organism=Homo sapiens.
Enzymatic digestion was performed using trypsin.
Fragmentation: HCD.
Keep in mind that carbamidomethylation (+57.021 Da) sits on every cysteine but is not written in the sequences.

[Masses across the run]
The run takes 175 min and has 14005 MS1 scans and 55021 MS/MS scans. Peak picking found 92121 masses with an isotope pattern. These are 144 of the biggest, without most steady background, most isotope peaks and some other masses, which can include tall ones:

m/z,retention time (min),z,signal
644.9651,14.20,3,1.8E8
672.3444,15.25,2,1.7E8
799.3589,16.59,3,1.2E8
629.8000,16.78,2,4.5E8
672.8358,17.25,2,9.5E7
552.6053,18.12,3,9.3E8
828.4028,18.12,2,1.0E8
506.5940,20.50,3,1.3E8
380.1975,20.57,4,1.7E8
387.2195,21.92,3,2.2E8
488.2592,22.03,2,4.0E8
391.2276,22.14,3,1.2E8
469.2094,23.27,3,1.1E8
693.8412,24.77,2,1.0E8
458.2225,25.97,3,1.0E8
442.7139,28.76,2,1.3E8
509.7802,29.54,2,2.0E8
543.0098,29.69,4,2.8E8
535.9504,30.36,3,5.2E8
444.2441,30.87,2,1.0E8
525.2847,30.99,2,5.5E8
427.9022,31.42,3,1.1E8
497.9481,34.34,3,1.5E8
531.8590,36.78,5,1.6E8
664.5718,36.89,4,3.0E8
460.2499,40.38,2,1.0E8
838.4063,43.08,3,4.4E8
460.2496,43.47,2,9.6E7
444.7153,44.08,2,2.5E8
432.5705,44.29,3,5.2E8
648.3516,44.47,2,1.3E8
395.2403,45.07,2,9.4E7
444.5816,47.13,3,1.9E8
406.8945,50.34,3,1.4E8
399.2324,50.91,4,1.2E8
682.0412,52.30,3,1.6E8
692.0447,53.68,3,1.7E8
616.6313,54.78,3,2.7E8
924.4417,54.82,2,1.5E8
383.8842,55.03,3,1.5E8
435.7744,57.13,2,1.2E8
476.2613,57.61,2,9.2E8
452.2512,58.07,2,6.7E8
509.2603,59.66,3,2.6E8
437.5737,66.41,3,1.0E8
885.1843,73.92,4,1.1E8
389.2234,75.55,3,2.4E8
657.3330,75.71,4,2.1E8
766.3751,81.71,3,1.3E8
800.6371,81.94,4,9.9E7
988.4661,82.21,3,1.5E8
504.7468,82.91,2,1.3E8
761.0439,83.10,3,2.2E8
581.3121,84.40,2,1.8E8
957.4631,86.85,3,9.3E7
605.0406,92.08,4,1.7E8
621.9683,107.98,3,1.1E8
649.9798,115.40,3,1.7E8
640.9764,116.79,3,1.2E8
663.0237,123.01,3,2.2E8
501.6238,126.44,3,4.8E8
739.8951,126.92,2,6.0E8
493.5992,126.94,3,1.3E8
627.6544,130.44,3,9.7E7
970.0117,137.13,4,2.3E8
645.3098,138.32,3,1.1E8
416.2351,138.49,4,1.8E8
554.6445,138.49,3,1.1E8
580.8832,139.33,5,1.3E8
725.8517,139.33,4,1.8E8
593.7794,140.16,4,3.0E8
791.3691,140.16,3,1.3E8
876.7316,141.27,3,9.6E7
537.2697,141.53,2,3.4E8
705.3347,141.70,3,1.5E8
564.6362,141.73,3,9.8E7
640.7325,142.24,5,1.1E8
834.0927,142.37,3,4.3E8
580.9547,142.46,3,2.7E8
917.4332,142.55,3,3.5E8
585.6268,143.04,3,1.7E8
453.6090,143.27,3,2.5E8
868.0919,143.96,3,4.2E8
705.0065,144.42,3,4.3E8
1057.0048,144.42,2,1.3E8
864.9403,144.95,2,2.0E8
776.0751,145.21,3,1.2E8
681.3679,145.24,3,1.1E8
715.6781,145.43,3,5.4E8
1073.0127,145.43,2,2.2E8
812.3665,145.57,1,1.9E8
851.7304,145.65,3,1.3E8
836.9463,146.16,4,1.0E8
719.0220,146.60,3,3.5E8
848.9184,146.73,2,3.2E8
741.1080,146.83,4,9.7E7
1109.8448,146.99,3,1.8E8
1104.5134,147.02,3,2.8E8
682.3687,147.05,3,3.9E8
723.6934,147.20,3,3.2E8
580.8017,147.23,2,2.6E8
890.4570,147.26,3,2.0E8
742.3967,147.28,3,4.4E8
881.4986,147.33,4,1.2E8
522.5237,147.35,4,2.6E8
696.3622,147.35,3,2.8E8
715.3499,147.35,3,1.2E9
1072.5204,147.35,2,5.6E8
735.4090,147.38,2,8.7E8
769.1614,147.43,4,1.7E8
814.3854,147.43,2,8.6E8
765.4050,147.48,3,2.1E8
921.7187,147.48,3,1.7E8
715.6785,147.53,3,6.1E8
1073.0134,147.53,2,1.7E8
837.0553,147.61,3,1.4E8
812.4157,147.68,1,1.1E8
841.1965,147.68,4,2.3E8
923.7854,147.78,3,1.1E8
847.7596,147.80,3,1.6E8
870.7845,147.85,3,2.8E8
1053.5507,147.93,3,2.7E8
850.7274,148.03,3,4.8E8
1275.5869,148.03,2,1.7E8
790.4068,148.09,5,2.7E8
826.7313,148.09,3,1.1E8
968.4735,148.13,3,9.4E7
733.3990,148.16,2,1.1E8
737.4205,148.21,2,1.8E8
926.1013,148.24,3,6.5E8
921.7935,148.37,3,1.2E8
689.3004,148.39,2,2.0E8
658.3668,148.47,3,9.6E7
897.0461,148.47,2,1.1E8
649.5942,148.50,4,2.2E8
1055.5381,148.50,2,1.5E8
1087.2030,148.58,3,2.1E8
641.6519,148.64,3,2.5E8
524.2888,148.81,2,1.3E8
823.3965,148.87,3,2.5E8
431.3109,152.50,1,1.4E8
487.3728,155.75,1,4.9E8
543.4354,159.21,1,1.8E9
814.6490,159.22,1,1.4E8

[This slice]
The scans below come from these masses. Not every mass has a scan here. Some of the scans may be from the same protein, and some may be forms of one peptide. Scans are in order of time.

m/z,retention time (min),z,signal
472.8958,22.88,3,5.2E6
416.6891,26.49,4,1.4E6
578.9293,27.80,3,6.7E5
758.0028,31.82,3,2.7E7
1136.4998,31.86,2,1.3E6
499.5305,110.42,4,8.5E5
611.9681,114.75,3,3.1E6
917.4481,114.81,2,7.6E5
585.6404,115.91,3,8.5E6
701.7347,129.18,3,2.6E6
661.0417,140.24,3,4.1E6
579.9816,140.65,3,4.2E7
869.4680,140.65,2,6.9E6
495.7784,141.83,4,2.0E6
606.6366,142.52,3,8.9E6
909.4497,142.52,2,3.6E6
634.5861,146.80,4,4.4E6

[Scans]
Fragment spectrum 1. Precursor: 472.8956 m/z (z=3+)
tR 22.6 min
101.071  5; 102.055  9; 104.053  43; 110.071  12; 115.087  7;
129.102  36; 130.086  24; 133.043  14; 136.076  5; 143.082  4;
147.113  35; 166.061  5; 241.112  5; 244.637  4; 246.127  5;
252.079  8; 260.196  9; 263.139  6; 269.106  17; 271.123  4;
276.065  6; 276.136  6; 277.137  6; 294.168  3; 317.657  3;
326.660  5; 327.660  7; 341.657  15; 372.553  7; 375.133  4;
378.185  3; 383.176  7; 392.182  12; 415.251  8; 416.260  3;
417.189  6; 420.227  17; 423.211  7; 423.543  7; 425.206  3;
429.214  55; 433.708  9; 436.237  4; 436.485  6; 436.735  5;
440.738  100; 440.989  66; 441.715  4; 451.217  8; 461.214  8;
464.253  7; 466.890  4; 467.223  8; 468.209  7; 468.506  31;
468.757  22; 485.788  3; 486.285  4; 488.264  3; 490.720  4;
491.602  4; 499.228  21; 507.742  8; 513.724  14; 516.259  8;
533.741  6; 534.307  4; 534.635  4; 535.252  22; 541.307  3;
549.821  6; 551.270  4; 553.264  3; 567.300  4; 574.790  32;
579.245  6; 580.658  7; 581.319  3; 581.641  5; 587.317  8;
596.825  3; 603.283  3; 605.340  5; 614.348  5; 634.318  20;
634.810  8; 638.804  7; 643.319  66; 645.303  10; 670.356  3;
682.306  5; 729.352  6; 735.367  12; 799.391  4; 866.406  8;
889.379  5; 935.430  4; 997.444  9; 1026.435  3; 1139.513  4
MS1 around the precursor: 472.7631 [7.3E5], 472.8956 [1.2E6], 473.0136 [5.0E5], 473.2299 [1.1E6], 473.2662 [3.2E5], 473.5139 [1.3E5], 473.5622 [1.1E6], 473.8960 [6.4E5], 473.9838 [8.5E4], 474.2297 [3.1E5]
Sequence: MHRQETVDCLK
Certainty: secure, 99%
Peak identities:
* 101.071 = imm(Q)
* 102.055 = imm(E)
* 104.053 = imm(M)
* 110.071 = imm(H)
* 129.102 = y1-H2O
* 130.086 = y1-NH3
* 133.043 = imm(C(cam))
* 147.113 = y1
* 241.112 = a2
* 260.196 = y2
* 269.106 = b2
* 277.137 = b4(2+)
* 341.657 = b5(2+)
* 375.133 = internal-VDC
* 383.176 = b6-H2O(2+)
* 392.182 = b6(2+)
* 420.227 = y3
* 425.206 = b3
* 429.214 = y10(3+)
* 441.715 = b7(2+)
* 466.890 = precursor-H2O(3+)
* 467.223 = precursor-NH3(3+)
* 490.720 = b8-NH3(2+)
* 499.228 = b8(2+)
* 535.252 = y4
* 551.270 = internal-HRQE
* 553.264 = b4
* 574.790 = y9(2+)
* 579.245 = b9(2+)
* 634.318 = y5
* 634.810 = y10-NH3(2+)
* 643.319 = y10(2+)
* 682.306 = b5
* 735.367 = y6
* 997.444 = b8

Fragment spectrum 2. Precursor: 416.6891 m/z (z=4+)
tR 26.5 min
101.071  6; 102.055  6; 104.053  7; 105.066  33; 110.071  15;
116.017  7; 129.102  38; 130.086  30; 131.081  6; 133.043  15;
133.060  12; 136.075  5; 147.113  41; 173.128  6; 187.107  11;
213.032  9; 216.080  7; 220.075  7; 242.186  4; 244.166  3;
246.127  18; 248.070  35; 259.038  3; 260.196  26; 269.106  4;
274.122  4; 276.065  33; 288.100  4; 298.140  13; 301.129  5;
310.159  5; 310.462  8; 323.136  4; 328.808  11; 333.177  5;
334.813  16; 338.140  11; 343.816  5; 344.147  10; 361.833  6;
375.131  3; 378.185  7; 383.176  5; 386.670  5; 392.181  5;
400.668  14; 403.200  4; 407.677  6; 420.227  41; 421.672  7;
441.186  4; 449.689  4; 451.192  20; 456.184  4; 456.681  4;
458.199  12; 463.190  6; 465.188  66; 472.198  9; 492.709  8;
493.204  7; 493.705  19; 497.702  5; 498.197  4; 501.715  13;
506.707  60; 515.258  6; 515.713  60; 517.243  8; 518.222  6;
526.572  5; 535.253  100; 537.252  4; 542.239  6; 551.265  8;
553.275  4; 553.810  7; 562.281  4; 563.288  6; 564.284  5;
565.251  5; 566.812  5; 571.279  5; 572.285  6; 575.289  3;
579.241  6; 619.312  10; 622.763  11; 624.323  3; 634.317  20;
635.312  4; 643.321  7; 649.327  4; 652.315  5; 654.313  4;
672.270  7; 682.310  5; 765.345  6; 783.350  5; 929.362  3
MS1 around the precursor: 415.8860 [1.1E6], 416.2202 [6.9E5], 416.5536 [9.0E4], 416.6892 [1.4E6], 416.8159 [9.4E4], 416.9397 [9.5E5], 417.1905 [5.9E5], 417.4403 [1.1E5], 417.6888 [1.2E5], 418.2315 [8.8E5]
Relative to scan 1, the neutral mass is about 247.06 Da heavier. Recurring here: that scan's y1, y2, y3, y4, y5 and y10(2+). Shifted by that mass, divided by the ion's charge: that scan's b3 to 672.270 (b5 here), b4(2+) to 400.668 (b6(2+) here), b5 to 929.362 (b7 here), b5(2+) to 465.188 (b7(2+) here), b6(2+) to 515.713 (b8(2+) here).
Sequence: SCMHRQETVDCLK
Certainty: secure, 99%
Peak identities:
* 101.071 = imm(Q)
* 102.055 = imm(E)
* 104.053 = imm(M)
* 110.071 = imm(H)
* 129.102 = y1-H2O
* 130.086 = y1-NH3
* 133.043 = imm(C(cam))
* 147.113 = y1
* 220.075 = a2
* 242.186 = y2-H2O
* 246.127 = internal-CL-CO
* 248.070 = b2
* 260.196 = y2
* 269.106 = internal-MH
* 274.122 = internal-CL
* 276.065 = internal-DC
* 310.462 = b7(3+)
* 344.147 = b8(3+)
* 375.131 = internal-VDC
* 400.668 = b6(2+)
* 403.200 = y3-NH3
* 420.227 = y3
* 456.184 = b7-H2O(2+)
* 456.681 = b7-H2O(2+) 13C
* 465.188 = b7(2+)
* 506.707 = b8-H2O(2+)
* 515.258 = internal-RQET
* 515.713 = b8(2+)
* 517.243 = y4-H2O
* 518.222 = y4-NH3
* 535.253 = y4
* 551.265 = internal-HRQE
* 565.251 = b9(2+)
* 622.763 = b10(2+)
* 634.317 = y5
* 643.321 = y10(2+)
* 672.270 = b5
* 929.362 = b7

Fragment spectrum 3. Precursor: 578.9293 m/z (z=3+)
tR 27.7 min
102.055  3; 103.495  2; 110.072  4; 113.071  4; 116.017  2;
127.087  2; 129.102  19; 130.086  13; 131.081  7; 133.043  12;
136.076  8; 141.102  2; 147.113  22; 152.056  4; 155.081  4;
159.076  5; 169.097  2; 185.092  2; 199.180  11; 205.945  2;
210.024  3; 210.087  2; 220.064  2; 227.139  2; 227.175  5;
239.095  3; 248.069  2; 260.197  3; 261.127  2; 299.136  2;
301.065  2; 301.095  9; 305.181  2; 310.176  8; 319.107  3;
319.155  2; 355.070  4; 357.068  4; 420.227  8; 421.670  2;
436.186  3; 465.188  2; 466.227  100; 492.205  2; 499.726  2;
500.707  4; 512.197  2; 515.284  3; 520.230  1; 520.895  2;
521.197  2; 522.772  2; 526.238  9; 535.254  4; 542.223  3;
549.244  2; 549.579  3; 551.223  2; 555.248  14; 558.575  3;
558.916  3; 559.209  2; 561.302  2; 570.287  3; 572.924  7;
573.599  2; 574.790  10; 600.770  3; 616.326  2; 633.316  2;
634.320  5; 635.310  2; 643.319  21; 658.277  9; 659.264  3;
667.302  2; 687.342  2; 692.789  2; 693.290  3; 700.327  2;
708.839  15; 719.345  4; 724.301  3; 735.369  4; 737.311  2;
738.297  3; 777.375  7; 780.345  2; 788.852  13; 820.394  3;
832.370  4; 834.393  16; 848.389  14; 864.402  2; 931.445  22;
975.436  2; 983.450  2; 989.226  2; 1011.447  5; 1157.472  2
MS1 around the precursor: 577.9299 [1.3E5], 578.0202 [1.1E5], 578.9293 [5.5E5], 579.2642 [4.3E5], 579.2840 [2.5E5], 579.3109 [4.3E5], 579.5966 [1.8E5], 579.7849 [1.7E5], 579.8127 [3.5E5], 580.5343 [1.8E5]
Relative to scan 2, the neutral mass is about 71.04 Da heavier. The peaks in common include that scan's y1, y2, y3, y4, y5 and y10(2+). Moved by the same mass, divided by the ion's charge: that scan's b2 to 319.107 (b3 here), b6(2+) to 436.186 (b7(2+) here), b7(2+) to 500.707 (b8(2+) here), b9(2+) to 600.770 (b10(2+) here), b10(2+) to 658.277 (b11(2+) here).
Sequence: ASCMHRQETVDCLK
Certainty: secure, 99%
Peak identities:
* 102.055 = imm(E)
* 110.072 = imm(H)
* 129.102 = y1-H2O
* 130.086 = y1-NH3
* 131.081 = a2
* 133.043 = imm(C(cam))
* 147.113 = y1
* 159.076 = b2
* 260.197 = y2
* 301.095 = b3-H2O
* 319.107 = b3
* 420.227 = y3
* 436.186 = b7(2+)
* 500.707 = b8(2+)
* 526.238 = y12(3+)
* 535.254 = y4
* 542.223 = b9-H2O(2+)
* 555.248 = y13(3+)
* 572.924 = precursor-H2O(3+)
* 574.790 = y9(2+)
* 600.770 = b10(2+)
* 634.320 = y5
* 643.319 = y10(2+)
* 658.277 = b11(2+)
* 700.327 = y11-NH3(2+)
* 708.839 = y11(2+)
* 735.369 = y6
* 738.297 = b12(2+)
* 780.345 = y12-NH3(2+)
* 788.852 = y12(2+)
* 832.370 = y13(2+)
* 975.436 = y8-NH3

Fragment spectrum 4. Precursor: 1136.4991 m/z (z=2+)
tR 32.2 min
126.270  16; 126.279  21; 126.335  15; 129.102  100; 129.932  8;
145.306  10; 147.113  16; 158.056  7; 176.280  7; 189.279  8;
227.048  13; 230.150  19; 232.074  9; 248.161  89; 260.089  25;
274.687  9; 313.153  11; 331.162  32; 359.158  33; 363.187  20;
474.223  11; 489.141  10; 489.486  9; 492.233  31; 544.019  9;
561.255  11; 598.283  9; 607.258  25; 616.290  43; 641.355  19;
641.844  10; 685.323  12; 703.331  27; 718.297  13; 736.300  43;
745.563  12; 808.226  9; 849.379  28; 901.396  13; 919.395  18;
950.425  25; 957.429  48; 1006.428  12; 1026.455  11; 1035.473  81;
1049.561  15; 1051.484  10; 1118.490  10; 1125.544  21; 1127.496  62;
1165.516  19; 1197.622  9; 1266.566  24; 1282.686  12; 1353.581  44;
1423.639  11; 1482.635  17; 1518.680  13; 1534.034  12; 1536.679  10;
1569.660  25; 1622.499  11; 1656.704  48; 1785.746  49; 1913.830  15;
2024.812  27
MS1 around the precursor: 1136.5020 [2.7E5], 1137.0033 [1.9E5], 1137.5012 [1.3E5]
Sequence: SDGVKESSESTNTTIEDEDTK
Certainty: secure, 99%
Peak identities:
* 129.102 = y1-H2O
* 147.113 = y1
* 230.150 = y2-H2O
* 248.161 = y2
* 260.089 = b3
* 331.162 = a4
* 359.158 = b4
* 363.187 = y3
* 474.223 = y4-H2O
* 489.141 = internal-EDED
* 492.233 = y4
* 598.283 = b6-H2O
* 607.258 = y5
* 616.290 = b6
* 685.323 = b7-H2O
* 703.331 = b7
* 718.297 = y6-H2O
* 736.300 = y6
* 849.379 = y7
* 901.396 = b9-H2O
* 919.395 = b9
* 950.425 = y8
* 957.429 = y17(2+)
* 1006.428 = b10
* 1026.455 = y19-H2O(2+)
* 1035.473 = y19(2+)
* 1051.484 = y9
* 1127.496 = precursor-H2O(2+)
* 1165.516 = y10
* 1266.566 = y11
* 1353.581 = y12
* 1423.639 = b14
* 1482.635 = y13
* 1518.680 = b15-H2O
* 1536.679 = b15
* 1569.660 = y14
* 1656.704 = y15
* 1785.746 = y16
* 1913.830 = y17
* 2024.812 = b19

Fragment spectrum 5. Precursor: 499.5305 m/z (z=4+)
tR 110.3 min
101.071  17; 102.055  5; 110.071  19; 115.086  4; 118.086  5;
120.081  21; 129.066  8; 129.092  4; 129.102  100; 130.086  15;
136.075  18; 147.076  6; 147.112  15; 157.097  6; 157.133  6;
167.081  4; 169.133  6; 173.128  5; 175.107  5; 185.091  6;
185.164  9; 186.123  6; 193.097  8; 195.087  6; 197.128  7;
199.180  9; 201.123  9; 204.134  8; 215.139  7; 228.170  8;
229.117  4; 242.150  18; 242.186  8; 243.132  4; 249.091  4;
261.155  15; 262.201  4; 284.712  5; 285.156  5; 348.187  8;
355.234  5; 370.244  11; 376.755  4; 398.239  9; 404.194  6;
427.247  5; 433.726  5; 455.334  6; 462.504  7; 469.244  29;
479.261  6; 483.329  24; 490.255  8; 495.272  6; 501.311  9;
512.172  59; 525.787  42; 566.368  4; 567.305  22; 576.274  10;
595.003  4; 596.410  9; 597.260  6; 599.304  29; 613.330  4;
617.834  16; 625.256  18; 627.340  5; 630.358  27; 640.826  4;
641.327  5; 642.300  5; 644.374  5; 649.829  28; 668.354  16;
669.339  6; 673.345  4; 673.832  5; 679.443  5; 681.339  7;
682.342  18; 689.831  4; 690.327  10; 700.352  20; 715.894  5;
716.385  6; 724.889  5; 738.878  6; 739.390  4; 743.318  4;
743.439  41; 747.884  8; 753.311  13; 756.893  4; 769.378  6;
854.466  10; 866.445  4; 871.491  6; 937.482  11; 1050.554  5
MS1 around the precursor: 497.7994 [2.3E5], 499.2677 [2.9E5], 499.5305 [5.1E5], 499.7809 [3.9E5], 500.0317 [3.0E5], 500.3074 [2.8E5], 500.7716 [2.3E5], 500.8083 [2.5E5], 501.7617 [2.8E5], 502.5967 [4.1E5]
Sequence: LKGAILTTM[+15.9949]LATRNFSGGK
Certainty: secure, 99%
Peak identities:
* 120.081 = imm(F)
* 129.102 = y1-H2O
* 130.086 = y1-NH3
* 147.112 = y1
* 186.123 = y2-H2O
* 204.134 = y2
* 242.150 = internal-GAI
* 242.186 = b2
* 261.155 = y3
* 348.187 = y4
* 355.234 = internal-GAIL
* 370.244 = b4
* 433.726 = y8(2+)
* 455.334 = a5
* 469.244 = y9(2+)
* 483.329 = b5
* 495.272 = precursor-NH3(4+)
* 525.787 = y10(2+)
* 567.305 = y11-CH4SO(2+)
* 596.410 = b6
* 599.304 = y11(2+)
* 640.826 = y12-H2O(2+)
* 641.327 = y12-H2O(2+) 13C
* 649.829 = y12(2+)
* 668.354 = y13-CH4SO(2+)
* 679.443 = b7-H2O
* 700.352 = y13(2+)
* 747.884 = y14-H2O(2+)
* 756.893 = y14(2+)
* 866.445 = y8
* 937.482 = y9

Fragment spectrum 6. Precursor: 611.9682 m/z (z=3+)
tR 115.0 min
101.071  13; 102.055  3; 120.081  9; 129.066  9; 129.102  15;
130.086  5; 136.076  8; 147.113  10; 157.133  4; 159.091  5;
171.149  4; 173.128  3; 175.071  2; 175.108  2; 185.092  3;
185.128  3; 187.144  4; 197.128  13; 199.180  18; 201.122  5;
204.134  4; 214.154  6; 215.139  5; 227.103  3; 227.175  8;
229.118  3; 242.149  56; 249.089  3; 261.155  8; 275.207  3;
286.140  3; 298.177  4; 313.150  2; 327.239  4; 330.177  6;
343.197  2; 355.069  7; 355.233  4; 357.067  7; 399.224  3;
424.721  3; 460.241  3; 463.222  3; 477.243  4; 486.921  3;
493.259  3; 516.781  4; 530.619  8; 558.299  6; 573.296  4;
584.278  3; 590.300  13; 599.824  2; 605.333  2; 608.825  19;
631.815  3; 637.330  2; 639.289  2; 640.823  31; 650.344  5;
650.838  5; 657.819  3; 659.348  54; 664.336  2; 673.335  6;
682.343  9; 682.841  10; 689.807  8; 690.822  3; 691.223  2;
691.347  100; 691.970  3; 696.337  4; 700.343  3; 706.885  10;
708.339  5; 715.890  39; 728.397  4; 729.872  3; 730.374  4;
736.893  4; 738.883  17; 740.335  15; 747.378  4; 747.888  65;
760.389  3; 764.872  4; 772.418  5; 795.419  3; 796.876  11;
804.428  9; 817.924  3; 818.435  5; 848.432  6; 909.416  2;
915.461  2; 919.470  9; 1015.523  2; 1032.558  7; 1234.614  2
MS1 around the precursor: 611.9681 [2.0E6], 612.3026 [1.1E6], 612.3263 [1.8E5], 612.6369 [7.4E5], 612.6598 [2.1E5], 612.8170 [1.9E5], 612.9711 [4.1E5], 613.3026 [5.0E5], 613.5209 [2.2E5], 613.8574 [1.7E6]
Relative to scan 5, this peptide measures about 161.21 Da lighter. Recurring here: scan 5's y1, y2 and y3.
Sequence: GAILTTM[+15.9949]LATRNFS[+79.9663]GGK
Certainty: probable, 95%
Peak identities:
* 101.071 = a2
* 120.081 = imm(F)
* 129.066 = b2
* 129.102 = y1-H2O
* 130.086 = y1-NH3
* 147.113 = y1
* 157.133 = internal-AI-CO
* 185.128 = internal-AI
* 187.144 = internal-LT-CO
* 197.128 = internal-LT-H2O
* 199.180 = internal-IL-CO
* 204.134 = y2
* 214.154 = a3
* 215.139 = internal-LT
* 227.175 = internal-IL
* 242.149 = b3
* 249.089 = internal-TM[+15.9949]
* 261.155 = y3
* 327.239 = a4
* 330.177 = y4-H3PO4
* 355.233 = b4
* 424.721 = y8-H3PO4(2+)
* 460.241 = y9-H3PO4(2+)
* 463.222 = internal-LTTM[+15.9949]
* 477.243 = y5-H3PO4
* 516.781 = y10-H3PO4(2+)
* 590.300 = y11-H3PO4(2+)
* 639.289 = y11(2+)
* 640.823 = y12-H3PO4(2+)
* 689.807 = y12(2+)
* 691.347 = y13-H3PO4(2+)
* 708.339 = y13-CH4SO(2+)
* 740.335 = y13(2+)
* 747.888 = y14-H3PO4(2+)
* 796.876 = y14(2+)
* 804.428 = y15-H3PO4(2+)
* 848.432 = y8-H3PO4
* 919.470 = y9-H3PO4
* 1032.558 = y10-H3PO4

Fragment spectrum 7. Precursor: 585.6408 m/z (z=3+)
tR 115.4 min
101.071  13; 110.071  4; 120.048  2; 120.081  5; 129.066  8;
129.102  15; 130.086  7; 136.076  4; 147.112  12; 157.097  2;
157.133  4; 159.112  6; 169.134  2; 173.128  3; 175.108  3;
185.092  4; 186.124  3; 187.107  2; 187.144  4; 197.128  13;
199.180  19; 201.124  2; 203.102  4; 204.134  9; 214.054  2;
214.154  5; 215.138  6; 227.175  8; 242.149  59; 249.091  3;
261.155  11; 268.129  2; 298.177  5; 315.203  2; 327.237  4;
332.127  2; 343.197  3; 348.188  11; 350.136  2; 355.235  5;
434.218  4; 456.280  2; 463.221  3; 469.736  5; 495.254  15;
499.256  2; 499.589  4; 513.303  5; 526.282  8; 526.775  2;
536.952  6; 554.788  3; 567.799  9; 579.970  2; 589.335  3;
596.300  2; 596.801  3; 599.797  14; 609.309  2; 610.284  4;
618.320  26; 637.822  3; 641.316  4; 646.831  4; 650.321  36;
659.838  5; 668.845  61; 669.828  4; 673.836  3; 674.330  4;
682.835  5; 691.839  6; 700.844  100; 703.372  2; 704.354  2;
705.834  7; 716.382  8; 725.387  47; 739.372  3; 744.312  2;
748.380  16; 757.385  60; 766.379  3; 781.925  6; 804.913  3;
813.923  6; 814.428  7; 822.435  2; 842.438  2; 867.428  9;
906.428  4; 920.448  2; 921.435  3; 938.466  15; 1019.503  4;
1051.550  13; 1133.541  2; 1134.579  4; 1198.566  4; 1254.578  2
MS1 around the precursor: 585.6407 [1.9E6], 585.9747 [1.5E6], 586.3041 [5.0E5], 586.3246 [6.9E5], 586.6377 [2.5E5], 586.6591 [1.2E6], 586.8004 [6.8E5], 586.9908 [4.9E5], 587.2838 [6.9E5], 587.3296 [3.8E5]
Compared with scan 6, this peptide measures about 78.98 Da lighter. The peaks in common include that scan's b2, b3, b4, y1, y2 and y3. Moved by the same mass, divided by the ion's charge: scan 6's y11(2+) to 599.797, y12(2+) to 650.321, y13(2+) to 700.844, y14(2+) to 757.385.
Sequence: GAILTTM[+15.9949]LATRN[+0.9840]FSGGK
Certainty: secure, 99%
Peak identities:
* 101.071 = a2
* 120.081 = imm(F)
* 129.066 = b2
* 129.102 = y1-H2O
* 130.086 = y1-NH3
* 147.112 = y1
* 175.108 = internal-TT-CO
* 185.092 = internal-TT-H2O
* 186.124 = y2-H2O
* 187.107 = y2-NH3
* 187.144 = internal-LT-CO
* 197.128 = internal-LT-H2O
* 199.180 = internal-IL-CO
* 203.102 = internal-TT
* 204.134 = y2
* 214.154 = a3
* 215.138 = internal-LT
* 227.175 = internal-IL
* 242.149 = b3
* 249.091 = internal-TM[+15.9949]
* 261.155 = y3
* 327.237 = a4
* 332.127 = internal-TTM[+15.9949]-H2O
* 348.188 = y4
* 350.136 = internal-TTM[+15.9949]
* 355.235 = b4
* 434.218 = y8(2+)
* 456.280 = b5
* 463.221 = internal-LTTM[+15.9949]
* 469.736 = y9(2+)
* 495.254 = y5
* 526.282 = y10(2+)
* 567.799 = y11-CH4SO(2+)
* 579.970 = precursor-NH3(3+)
* 599.797 = y11(2+)
* 610.284 = y6
* 618.320 = y12-CH4SO(2+)
* 641.316 = y12-H2O(2+)
* 650.321 = y12(2+)
* 668.845 = y13-CH4SO(2+)
* 691.839 = y13-H2O(2+)
* 700.844 = y13(2+)
* 725.387 = y14-CH4SO(2+)
* 739.372 = b14-NH3(2+)
* 757.385 = y14(2+)
* 766.379 = y7
* 781.925 = y15-CH4SO(2+)
* 813.923 = y15(2+)
* 814.428 = y15(2+) 13C
* 867.428 = y8
* 920.448 = y9-H2O
* 921.435 = y9-NH3
* 938.466 = y9
* 1051.550 = y10
* 1134.579 = y11-CH4SO

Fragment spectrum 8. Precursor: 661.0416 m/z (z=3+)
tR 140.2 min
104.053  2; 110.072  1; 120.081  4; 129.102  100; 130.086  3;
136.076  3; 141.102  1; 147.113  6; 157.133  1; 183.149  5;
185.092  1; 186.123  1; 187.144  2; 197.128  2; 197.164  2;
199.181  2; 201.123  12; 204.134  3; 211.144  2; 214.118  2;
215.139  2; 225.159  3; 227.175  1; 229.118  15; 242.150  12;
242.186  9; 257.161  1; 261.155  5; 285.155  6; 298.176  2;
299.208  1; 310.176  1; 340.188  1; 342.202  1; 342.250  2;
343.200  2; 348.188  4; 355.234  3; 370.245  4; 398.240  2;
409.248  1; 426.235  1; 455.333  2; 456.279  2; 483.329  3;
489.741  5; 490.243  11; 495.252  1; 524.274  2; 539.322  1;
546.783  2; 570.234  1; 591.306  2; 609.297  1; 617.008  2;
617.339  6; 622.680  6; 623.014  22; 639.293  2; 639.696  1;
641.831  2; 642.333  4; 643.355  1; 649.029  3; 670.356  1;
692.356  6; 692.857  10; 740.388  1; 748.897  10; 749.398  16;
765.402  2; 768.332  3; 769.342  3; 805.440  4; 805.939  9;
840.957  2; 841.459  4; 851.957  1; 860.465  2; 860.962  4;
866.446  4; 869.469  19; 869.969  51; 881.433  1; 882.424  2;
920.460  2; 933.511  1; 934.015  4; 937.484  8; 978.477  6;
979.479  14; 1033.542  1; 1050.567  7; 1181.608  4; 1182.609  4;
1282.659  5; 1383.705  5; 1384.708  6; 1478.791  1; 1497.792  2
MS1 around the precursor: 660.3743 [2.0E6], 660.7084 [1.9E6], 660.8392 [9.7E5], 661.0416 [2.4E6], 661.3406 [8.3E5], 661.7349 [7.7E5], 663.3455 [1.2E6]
Sequence: LKGAILTTMLATRNFSGGK with an M+2 precursor
Certainty: secure, 99%
Peak identities:
* 104.053 = imm(M)
* 120.081 = imm(F)
* 129.102 = y1-H2O
* 130.086 = y1-NH3
* 141.102 = b3-H2O(2+)
* 147.113 = y1
* 186.123 = y2-H2O
* 204.134 = y2
* 225.159 = b2-NH3
* 242.150 = internal-GAI
* 242.186 = b2
* 257.161 = internal-KGA
* 261.155 = y3
* 299.208 = b3
* 342.250 = a4
* 348.188 = y4
* 355.234 = internal-GAIL
* 370.245 = b4
* 455.333 = a5
* 483.329 = b5
* 495.252 = y5
* 591.306 = y11(2+)
* 609.297 = y6
* 622.680 = y18(3+)
* 623.014 = y18(3+) 13C
* 641.831 = y12(2+)
* 642.333 = y12(2+) 13C
* 692.356 = y13(2+)
* 692.857 = y13(2+) 13C
* 740.388 = y14-NH3(2+)
* 748.897 = y14(2+)
* 749.398 = y14(2+) 13C
* 765.402 = y7
* 805.440 = y15(2+)
* 805.939 = y15(2+) 13C
* 840.957 = y16(2+)
* 841.459 = y16(2+) 13C
* 860.465 = y17-H2O(2+)
* 860.962 = y17-NH3(2+)
* 866.446 = y8
* 869.469 = y17(2+)
* 869.969 = y17(2+) 13C
* 920.460 = y9-NH3
* 933.511 = y18(2+)
* 934.015 = y18(2+) 13C
* 937.484 = y9
* 1033.542 = y10-NH3
* 1050.567 = y10
* 1181.608 = y11
* 1182.609 = y11 13C
* 1282.659 = y12
* 1383.705 = y13
* 1384.708 = y13 13C

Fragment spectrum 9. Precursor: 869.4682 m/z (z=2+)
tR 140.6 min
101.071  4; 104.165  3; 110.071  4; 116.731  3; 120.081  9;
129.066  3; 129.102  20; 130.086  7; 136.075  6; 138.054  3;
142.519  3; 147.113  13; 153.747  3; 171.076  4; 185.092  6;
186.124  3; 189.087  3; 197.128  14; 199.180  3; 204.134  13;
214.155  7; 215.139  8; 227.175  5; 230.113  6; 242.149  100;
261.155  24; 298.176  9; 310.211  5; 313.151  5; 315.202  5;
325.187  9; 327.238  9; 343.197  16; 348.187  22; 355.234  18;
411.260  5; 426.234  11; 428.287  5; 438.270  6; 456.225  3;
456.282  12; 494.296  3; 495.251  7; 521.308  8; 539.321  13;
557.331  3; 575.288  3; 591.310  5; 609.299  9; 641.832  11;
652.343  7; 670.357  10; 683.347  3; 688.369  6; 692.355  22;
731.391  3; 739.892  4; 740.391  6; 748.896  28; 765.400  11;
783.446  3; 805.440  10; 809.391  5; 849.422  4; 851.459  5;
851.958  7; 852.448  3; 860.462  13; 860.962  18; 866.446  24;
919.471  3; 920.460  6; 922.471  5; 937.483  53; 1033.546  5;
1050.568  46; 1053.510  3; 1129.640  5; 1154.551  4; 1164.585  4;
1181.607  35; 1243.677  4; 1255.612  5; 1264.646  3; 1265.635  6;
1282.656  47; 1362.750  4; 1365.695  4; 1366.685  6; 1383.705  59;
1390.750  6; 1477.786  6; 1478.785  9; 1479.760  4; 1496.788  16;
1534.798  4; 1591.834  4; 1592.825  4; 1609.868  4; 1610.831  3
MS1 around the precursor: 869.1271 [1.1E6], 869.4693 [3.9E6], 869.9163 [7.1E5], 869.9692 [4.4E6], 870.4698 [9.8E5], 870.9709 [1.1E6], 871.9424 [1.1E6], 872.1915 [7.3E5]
Relative to scan 7, the neutral mass is about 16.98 Da lighter. Recurring here: scan 7's b3, b4, b5, y1, y2, y3, y4 and y5. Shifted by that mass, divided by the ion's charge: that scan's y11(2+) to 591.310, y12(2+) to 641.832, y13(2+) to 692.355, y14(2+) to 748.896, y15(2+) to 805.440.
Sequence: GAILTTMLATRNFSGGK
Certainty: secure, 99%
Peak identities:
* 101.071 = a2
* 120.081 = imm(F)
* 129.066 = b2
* 129.102 = y1-H2O
* 130.086 = y1-NH3
* 147.113 = y1
* 186.124 = y2-H2O
* 197.128 = internal-LT-H2O
* 199.180 = internal-IL-CO
* 204.134 = y2
* 214.155 = a3
* 215.139 = internal-LT
* 227.175 = internal-IL
* 242.149 = b3
* 261.155 = y3
* 327.238 = a4
* 348.187 = y4
* 355.234 = b4
* 428.287 = a5
* 438.270 = b5-H2O
* 456.282 = b5
* 495.251 = y5
* 539.321 = b6-H2O
* 557.331 = b6
* 591.310 = y11(2+)
* 609.299 = y6
* 641.832 = y12(2+)
* 670.357 = b7-H2O
* 683.347 = y13-H2O(2+)
* 688.369 = b7
* 692.355 = y13(2+)
* 739.892 = y14-H2O(2+)
* 740.391 = y14-NH3(2+)
* 748.896 = y14(2+)
* 765.400 = y7
* 783.446 = b8-H2O
* 805.440 = y15(2+)
* 849.422 = y8-NH3
* 860.462 = precursor-H2O(2+)
* 860.962 = precursor-NH3(2+)
* 866.446 = y8
* 919.471 = y9-H2O
* 920.460 = y9-NH3
* 937.483 = y9
* 1033.546 = y10-NH3
* 1050.568 = y10
* 1129.640 = b11
* 1164.585 = y11-NH3
* 1181.607 = y11
* 1243.677 = b12
* 1264.646 = y12-H2O
* 1265.635 = y12-NH3
* 1282.656 = y12
* 1362.750 = a13
* 1365.695 = y13-H2O
* 1366.685 = y13-NH3
* 1383.705 = y13
* 1390.750 = b13
* 1477.786 = b14
* 1478.785 = y14-H2O
* 1479.760 = y14-NH3
* 1496.788 = y14
* 1534.798 = b15
* 1591.834 = b16
* 1592.825 = b16 13C
* 1609.868 = y15

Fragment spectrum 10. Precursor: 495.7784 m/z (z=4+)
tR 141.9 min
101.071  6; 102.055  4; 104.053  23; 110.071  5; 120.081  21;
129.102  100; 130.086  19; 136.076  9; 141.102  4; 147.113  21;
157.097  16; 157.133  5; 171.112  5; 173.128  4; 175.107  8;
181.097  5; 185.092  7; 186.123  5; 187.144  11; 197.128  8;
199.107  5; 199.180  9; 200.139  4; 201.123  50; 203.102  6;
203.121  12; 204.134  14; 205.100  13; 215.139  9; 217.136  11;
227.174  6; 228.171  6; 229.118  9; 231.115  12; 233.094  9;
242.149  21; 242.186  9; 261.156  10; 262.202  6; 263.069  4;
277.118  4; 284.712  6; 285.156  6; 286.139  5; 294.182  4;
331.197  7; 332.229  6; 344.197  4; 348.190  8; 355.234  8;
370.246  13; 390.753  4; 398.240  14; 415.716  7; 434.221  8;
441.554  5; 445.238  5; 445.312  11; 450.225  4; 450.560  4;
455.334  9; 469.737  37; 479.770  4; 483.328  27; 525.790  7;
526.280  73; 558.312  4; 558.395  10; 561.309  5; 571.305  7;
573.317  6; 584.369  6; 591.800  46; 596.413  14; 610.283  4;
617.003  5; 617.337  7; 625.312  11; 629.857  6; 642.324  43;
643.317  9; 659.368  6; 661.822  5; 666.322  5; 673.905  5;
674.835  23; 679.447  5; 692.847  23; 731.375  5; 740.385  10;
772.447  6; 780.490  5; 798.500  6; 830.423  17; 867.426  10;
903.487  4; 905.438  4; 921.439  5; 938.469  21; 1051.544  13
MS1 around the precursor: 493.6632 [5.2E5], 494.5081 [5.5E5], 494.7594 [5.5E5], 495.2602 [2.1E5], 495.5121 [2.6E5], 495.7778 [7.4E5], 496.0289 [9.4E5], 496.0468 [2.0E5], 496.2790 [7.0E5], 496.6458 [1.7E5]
Compared with scan 5, this peptide measures about 15.01 Da lighter. The peaks in common include scan 5's b2, b4, b5, b6, y1, y2, y3 and y4. Moved by the same mass, divided by the ion's charge: scan 5's y11(2+) to 591.800, y12(2+) to 642.324, y13(2+) to 692.847.
Sequence: LKGAILTTMLATRN[+0.9840]FSGGK
Certainty: probable, 95%
Peak identities:
* 104.053 = imm(M)
* 120.081 = imm(F)
* 129.102 = y1-H2O
* 130.086 = y1-NH3
* 141.102 = b3-H2O(2+)
* 147.113 = y1
* 175.107 = internal-TT-CO
* 185.092 = internal-TT-H2O
* 186.123 = y2-H2O
* 187.144 = internal-LT-CO
* 197.128 = internal-LT-H2O
* 199.180 = internal-IL-CO
* 203.102 = internal-TT
* 204.134 = y2
* 205.100 = internal-TM-CO
* 215.139 = internal-LT
* 227.174 = internal-IL
* 233.094 = internal-TM
* 242.149 = internal-GAI
* 242.186 = b2
* 261.156 = y3
* 348.190 = y4
* 355.234 = internal-GAIL
* 370.246 = b4
* 390.753 = b8-H2O(2+)
* 434.221 = y8(2+)
* 455.334 = a5
* 469.737 = y9(2+)
* 483.328 = b5
* 526.280 = y10(2+)
* 591.800 = y11(2+)
* 596.413 = b6
* 610.283 = y6
* 642.324 = y12(2+)
* 679.447 = b7-H2O
* 692.847 = y13(2+)
* 740.385 = y14-H2O(2+)
* 780.490 = b8-H2O
* 798.500 = b8
* 867.426 = y8
* 921.439 = y9-NH3
* 938.469 = y9
* 1051.544 = y10

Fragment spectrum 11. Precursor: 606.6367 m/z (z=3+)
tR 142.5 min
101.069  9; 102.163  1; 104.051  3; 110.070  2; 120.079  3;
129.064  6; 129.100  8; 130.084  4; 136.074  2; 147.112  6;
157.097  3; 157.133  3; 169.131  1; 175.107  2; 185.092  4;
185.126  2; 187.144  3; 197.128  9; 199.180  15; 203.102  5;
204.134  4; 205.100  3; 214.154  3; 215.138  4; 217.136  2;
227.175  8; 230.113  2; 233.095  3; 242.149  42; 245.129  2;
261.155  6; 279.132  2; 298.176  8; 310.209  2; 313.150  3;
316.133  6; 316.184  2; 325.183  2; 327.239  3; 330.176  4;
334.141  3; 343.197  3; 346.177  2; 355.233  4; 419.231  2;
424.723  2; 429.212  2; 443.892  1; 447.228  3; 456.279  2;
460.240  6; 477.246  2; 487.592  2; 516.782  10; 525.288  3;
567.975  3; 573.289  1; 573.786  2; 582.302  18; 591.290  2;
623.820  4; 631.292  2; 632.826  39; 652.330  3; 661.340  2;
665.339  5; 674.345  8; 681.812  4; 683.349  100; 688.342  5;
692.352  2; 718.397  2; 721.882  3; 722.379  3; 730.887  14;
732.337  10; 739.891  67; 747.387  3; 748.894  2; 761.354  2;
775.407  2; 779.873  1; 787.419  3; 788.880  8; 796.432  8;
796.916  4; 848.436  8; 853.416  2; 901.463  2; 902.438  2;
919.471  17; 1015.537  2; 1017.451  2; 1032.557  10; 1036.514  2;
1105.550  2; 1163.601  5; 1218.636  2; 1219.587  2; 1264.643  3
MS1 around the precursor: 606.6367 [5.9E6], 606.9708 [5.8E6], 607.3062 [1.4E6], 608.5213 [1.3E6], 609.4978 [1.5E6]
Relative to scan 6, the neutral mass is about 15.99 Da lighter. Recurring here: that scan's b2, b3, b4, y1, y2 and y3. Shifted by that mass, divided by the ion's charge: that scan's y11(2+) to 631.292, y12(2+) to 681.812, y13(2+) to 732.337, y14(2+) to 788.880.
Sequence: GAILTTMLATRNFS[+79.9663]GGK
Certainty: probable, 95%
Peak identities:
* 101.069 = a2
* 104.051 = imm(M)
* 120.079 = imm(F)
* 129.064 = b2
* 130.084 = y1-NH3
* 147.112 = y1
* 157.133 = internal-AI-CO
* 175.107 = internal-TT-CO
* 185.092 = internal-TT-H2O
* 185.126 = internal-AI
* 187.144 = internal-LT-CO
* 197.128 = internal-LT-H2O
* 199.180 = internal-IL-CO
* 203.102 = internal-TT
* 204.134 = y2
* 205.100 = internal-TM-CO
* 214.154 = a3
* 215.138 = internal-LT
* 217.136 = internal-ML-CO
* 227.175 = internal-IL
* 233.095 = internal-TM
* 242.149 = b3
* 245.129 = internal-ML
* 261.155 = y3
* 298.176 = internal-LTT-H2O
* 316.133 = internal-TTM-H2O
* 316.184 = internal-LTT
* 327.239 = a4
* 330.176 = y4-H3PO4
* 334.141 = internal-TTM
* 346.177 = internal-TML
* 355.233 = b4
* 424.723 = y8-H3PO4(2+)
* 447.228 = internal-LTTM
* 456.279 = b5
* 460.240 = y9-H3PO4(2+)
* 477.246 = y5-H3PO4
* 516.782 = y10-H3PO4(2+)
* 582.302 = y11-H3PO4(2+)
* 591.290 = y6-H3PO4
* 631.292 = y11(2+)
* 632.826 = y12-H3PO4(2+)
* 681.812 = y12(2+)
* 683.349 = y13-H3PO4(2+)
* 732.337 = y13(2+)
* 739.891 = y14-H3PO4(2+)
* 747.387 = y7-H3PO4
* 779.873 = y14-H2O(2+)
* 788.880 = y14(2+)
* 796.432 = y15-H3PO4(2+)
* 848.436 = y8-H3PO4
* 919.471 = y9-H3PO4
* 1017.451 = y9
* 1032.557 = y10-H3PO4
* 1163.601 = y11-H3PO4
* 1264.643 = y12-H3PO4

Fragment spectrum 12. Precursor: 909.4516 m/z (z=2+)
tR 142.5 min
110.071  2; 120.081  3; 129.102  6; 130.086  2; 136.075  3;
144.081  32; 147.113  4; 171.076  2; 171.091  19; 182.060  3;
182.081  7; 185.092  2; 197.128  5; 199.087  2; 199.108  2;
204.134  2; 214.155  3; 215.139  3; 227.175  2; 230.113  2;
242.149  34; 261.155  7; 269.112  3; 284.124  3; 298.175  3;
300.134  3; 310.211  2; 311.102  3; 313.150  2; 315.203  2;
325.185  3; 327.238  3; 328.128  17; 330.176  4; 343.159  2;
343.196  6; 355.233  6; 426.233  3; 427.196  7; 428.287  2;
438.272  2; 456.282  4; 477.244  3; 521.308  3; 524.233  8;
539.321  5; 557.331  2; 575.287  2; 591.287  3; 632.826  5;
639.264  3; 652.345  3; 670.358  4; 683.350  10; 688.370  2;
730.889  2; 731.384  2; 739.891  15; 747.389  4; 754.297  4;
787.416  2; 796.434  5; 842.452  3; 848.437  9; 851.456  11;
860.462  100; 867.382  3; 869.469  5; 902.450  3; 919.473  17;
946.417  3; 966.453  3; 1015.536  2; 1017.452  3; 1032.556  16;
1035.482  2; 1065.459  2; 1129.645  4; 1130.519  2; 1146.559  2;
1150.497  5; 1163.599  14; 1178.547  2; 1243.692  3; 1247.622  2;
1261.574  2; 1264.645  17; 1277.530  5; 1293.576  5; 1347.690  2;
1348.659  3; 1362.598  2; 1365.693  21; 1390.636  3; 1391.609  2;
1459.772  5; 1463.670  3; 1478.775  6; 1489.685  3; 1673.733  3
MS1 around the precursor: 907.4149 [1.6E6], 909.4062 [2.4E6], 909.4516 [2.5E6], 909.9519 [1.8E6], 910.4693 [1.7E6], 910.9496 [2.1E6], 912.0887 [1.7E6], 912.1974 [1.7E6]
The same neutral mass as scan 11, in a different charge state and at about the same time. The peaks in common include scan 11's b3, b4, b5, y1, y2, y3 and y9.
Sequence: GAILTTMLATRNFS[+79.9663]GGK
Certainty: secure, 99%
Peak identities:
* 120.081 = imm(F)
* 129.102 = y1-H2O
* 130.086 = y1-NH3
* 147.113 = y1
* 197.128 = internal-LT-H2O
* 204.134 = y2
* 214.155 = a3
* 215.139 = internal-LT
* 227.175 = internal-IL
* 242.149 = b3
* 261.155 = y3
* 327.238 = a4
* 330.176 = y4-H3PO4
* 355.233 = b4
* 428.287 = a5
* 438.272 = b5-H2O
* 456.282 = b5
* 477.244 = y5-H3PO4
* 539.321 = b6-H2O
* 557.331 = b6
* 591.287 = y6-H3PO4
* 632.826 = y12-H3PO4(2+)
* 670.358 = b7-H2O
* 683.350 = y13-H3PO4(2+)
* 688.370 = b7
* 739.891 = y14-H3PO4(2+)
* 747.389 = y7-H3PO4
* 787.416 = b16-H3PO4(2+)
* 796.434 = y15-H3PO4(2+)
* 848.437 = y8-H3PO4
* 860.462 = precursor-H3PO4(2+)
* 919.473 = y9-H3PO4
* 946.417 = y8
* 1017.452 = y9
* 1032.556 = y10-H3PO4
* 1129.645 = b11
* 1163.599 = y11-H3PO4
* 1243.692 = b12
* 1261.574 = y11
* 1264.645 = y12-H3PO4
* 1365.693 = y13-H3PO4
* 1459.772 = b14-H3PO4
* 1463.670 = y13
* 1478.775 = y14-H3PO4

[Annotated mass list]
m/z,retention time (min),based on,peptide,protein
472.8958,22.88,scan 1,MHRQETVDCLK,CAMK2A (or a close relative)
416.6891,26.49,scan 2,SCMHRQETVDCLK,CAMK2A
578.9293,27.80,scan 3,ASCMHRQETVDCLK,CAMK2A
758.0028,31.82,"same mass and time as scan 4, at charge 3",SDGVKESSESTNTTIEDEDTK,CAMK2A
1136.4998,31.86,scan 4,SDGVKESSESTNTTIEDEDTK,CAMK2A
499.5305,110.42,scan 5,LKGAILTTM[+15.9949]LATRNFSGGK,CAMK2A
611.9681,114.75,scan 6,GAILTTM[+15.9949]LATRNFS[+79.9663]GGK,CAMK2A
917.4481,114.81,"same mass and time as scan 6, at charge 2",GAILTTM[+15.9949]LATRNFS[+79.9663]GGK,CAMK2A
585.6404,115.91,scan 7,GAILTTM[+15.9949]LATRN[+0.9840]FSGGK,CAMK2A
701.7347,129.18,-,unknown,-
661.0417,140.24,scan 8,LKGAILTTMLATRNFSGGK with an M+2 precursor,CAMK2A
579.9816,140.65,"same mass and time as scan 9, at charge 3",GAILTTMLATRNFSGGK,CAMK2A
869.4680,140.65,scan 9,GAILTTMLATRNFSGGK,CAMK2A
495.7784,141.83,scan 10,LKGAILTTMLATRN[+0.9840]FSGGK,CAMK2A
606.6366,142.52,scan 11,GAILTTMLATRNFS[+79.9663]GGK,CAMK2A
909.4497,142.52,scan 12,GAILTTMLATRNFS[+79.9663]GGK,CAMK2A
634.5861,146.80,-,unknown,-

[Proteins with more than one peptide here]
- Scans 1, 2, 3, 4, 5, 6, 7, 8, 9, 10, 11 and 12: 6 peptides of Calcium/calmodulin-dependent protein kinase type II subunit alpha (CAMK2A, Q9UQM7). These scans cover residues 278-291, 299-317 and 324-344 of its 478 residues. 1 of the peptides could also come from a close relative.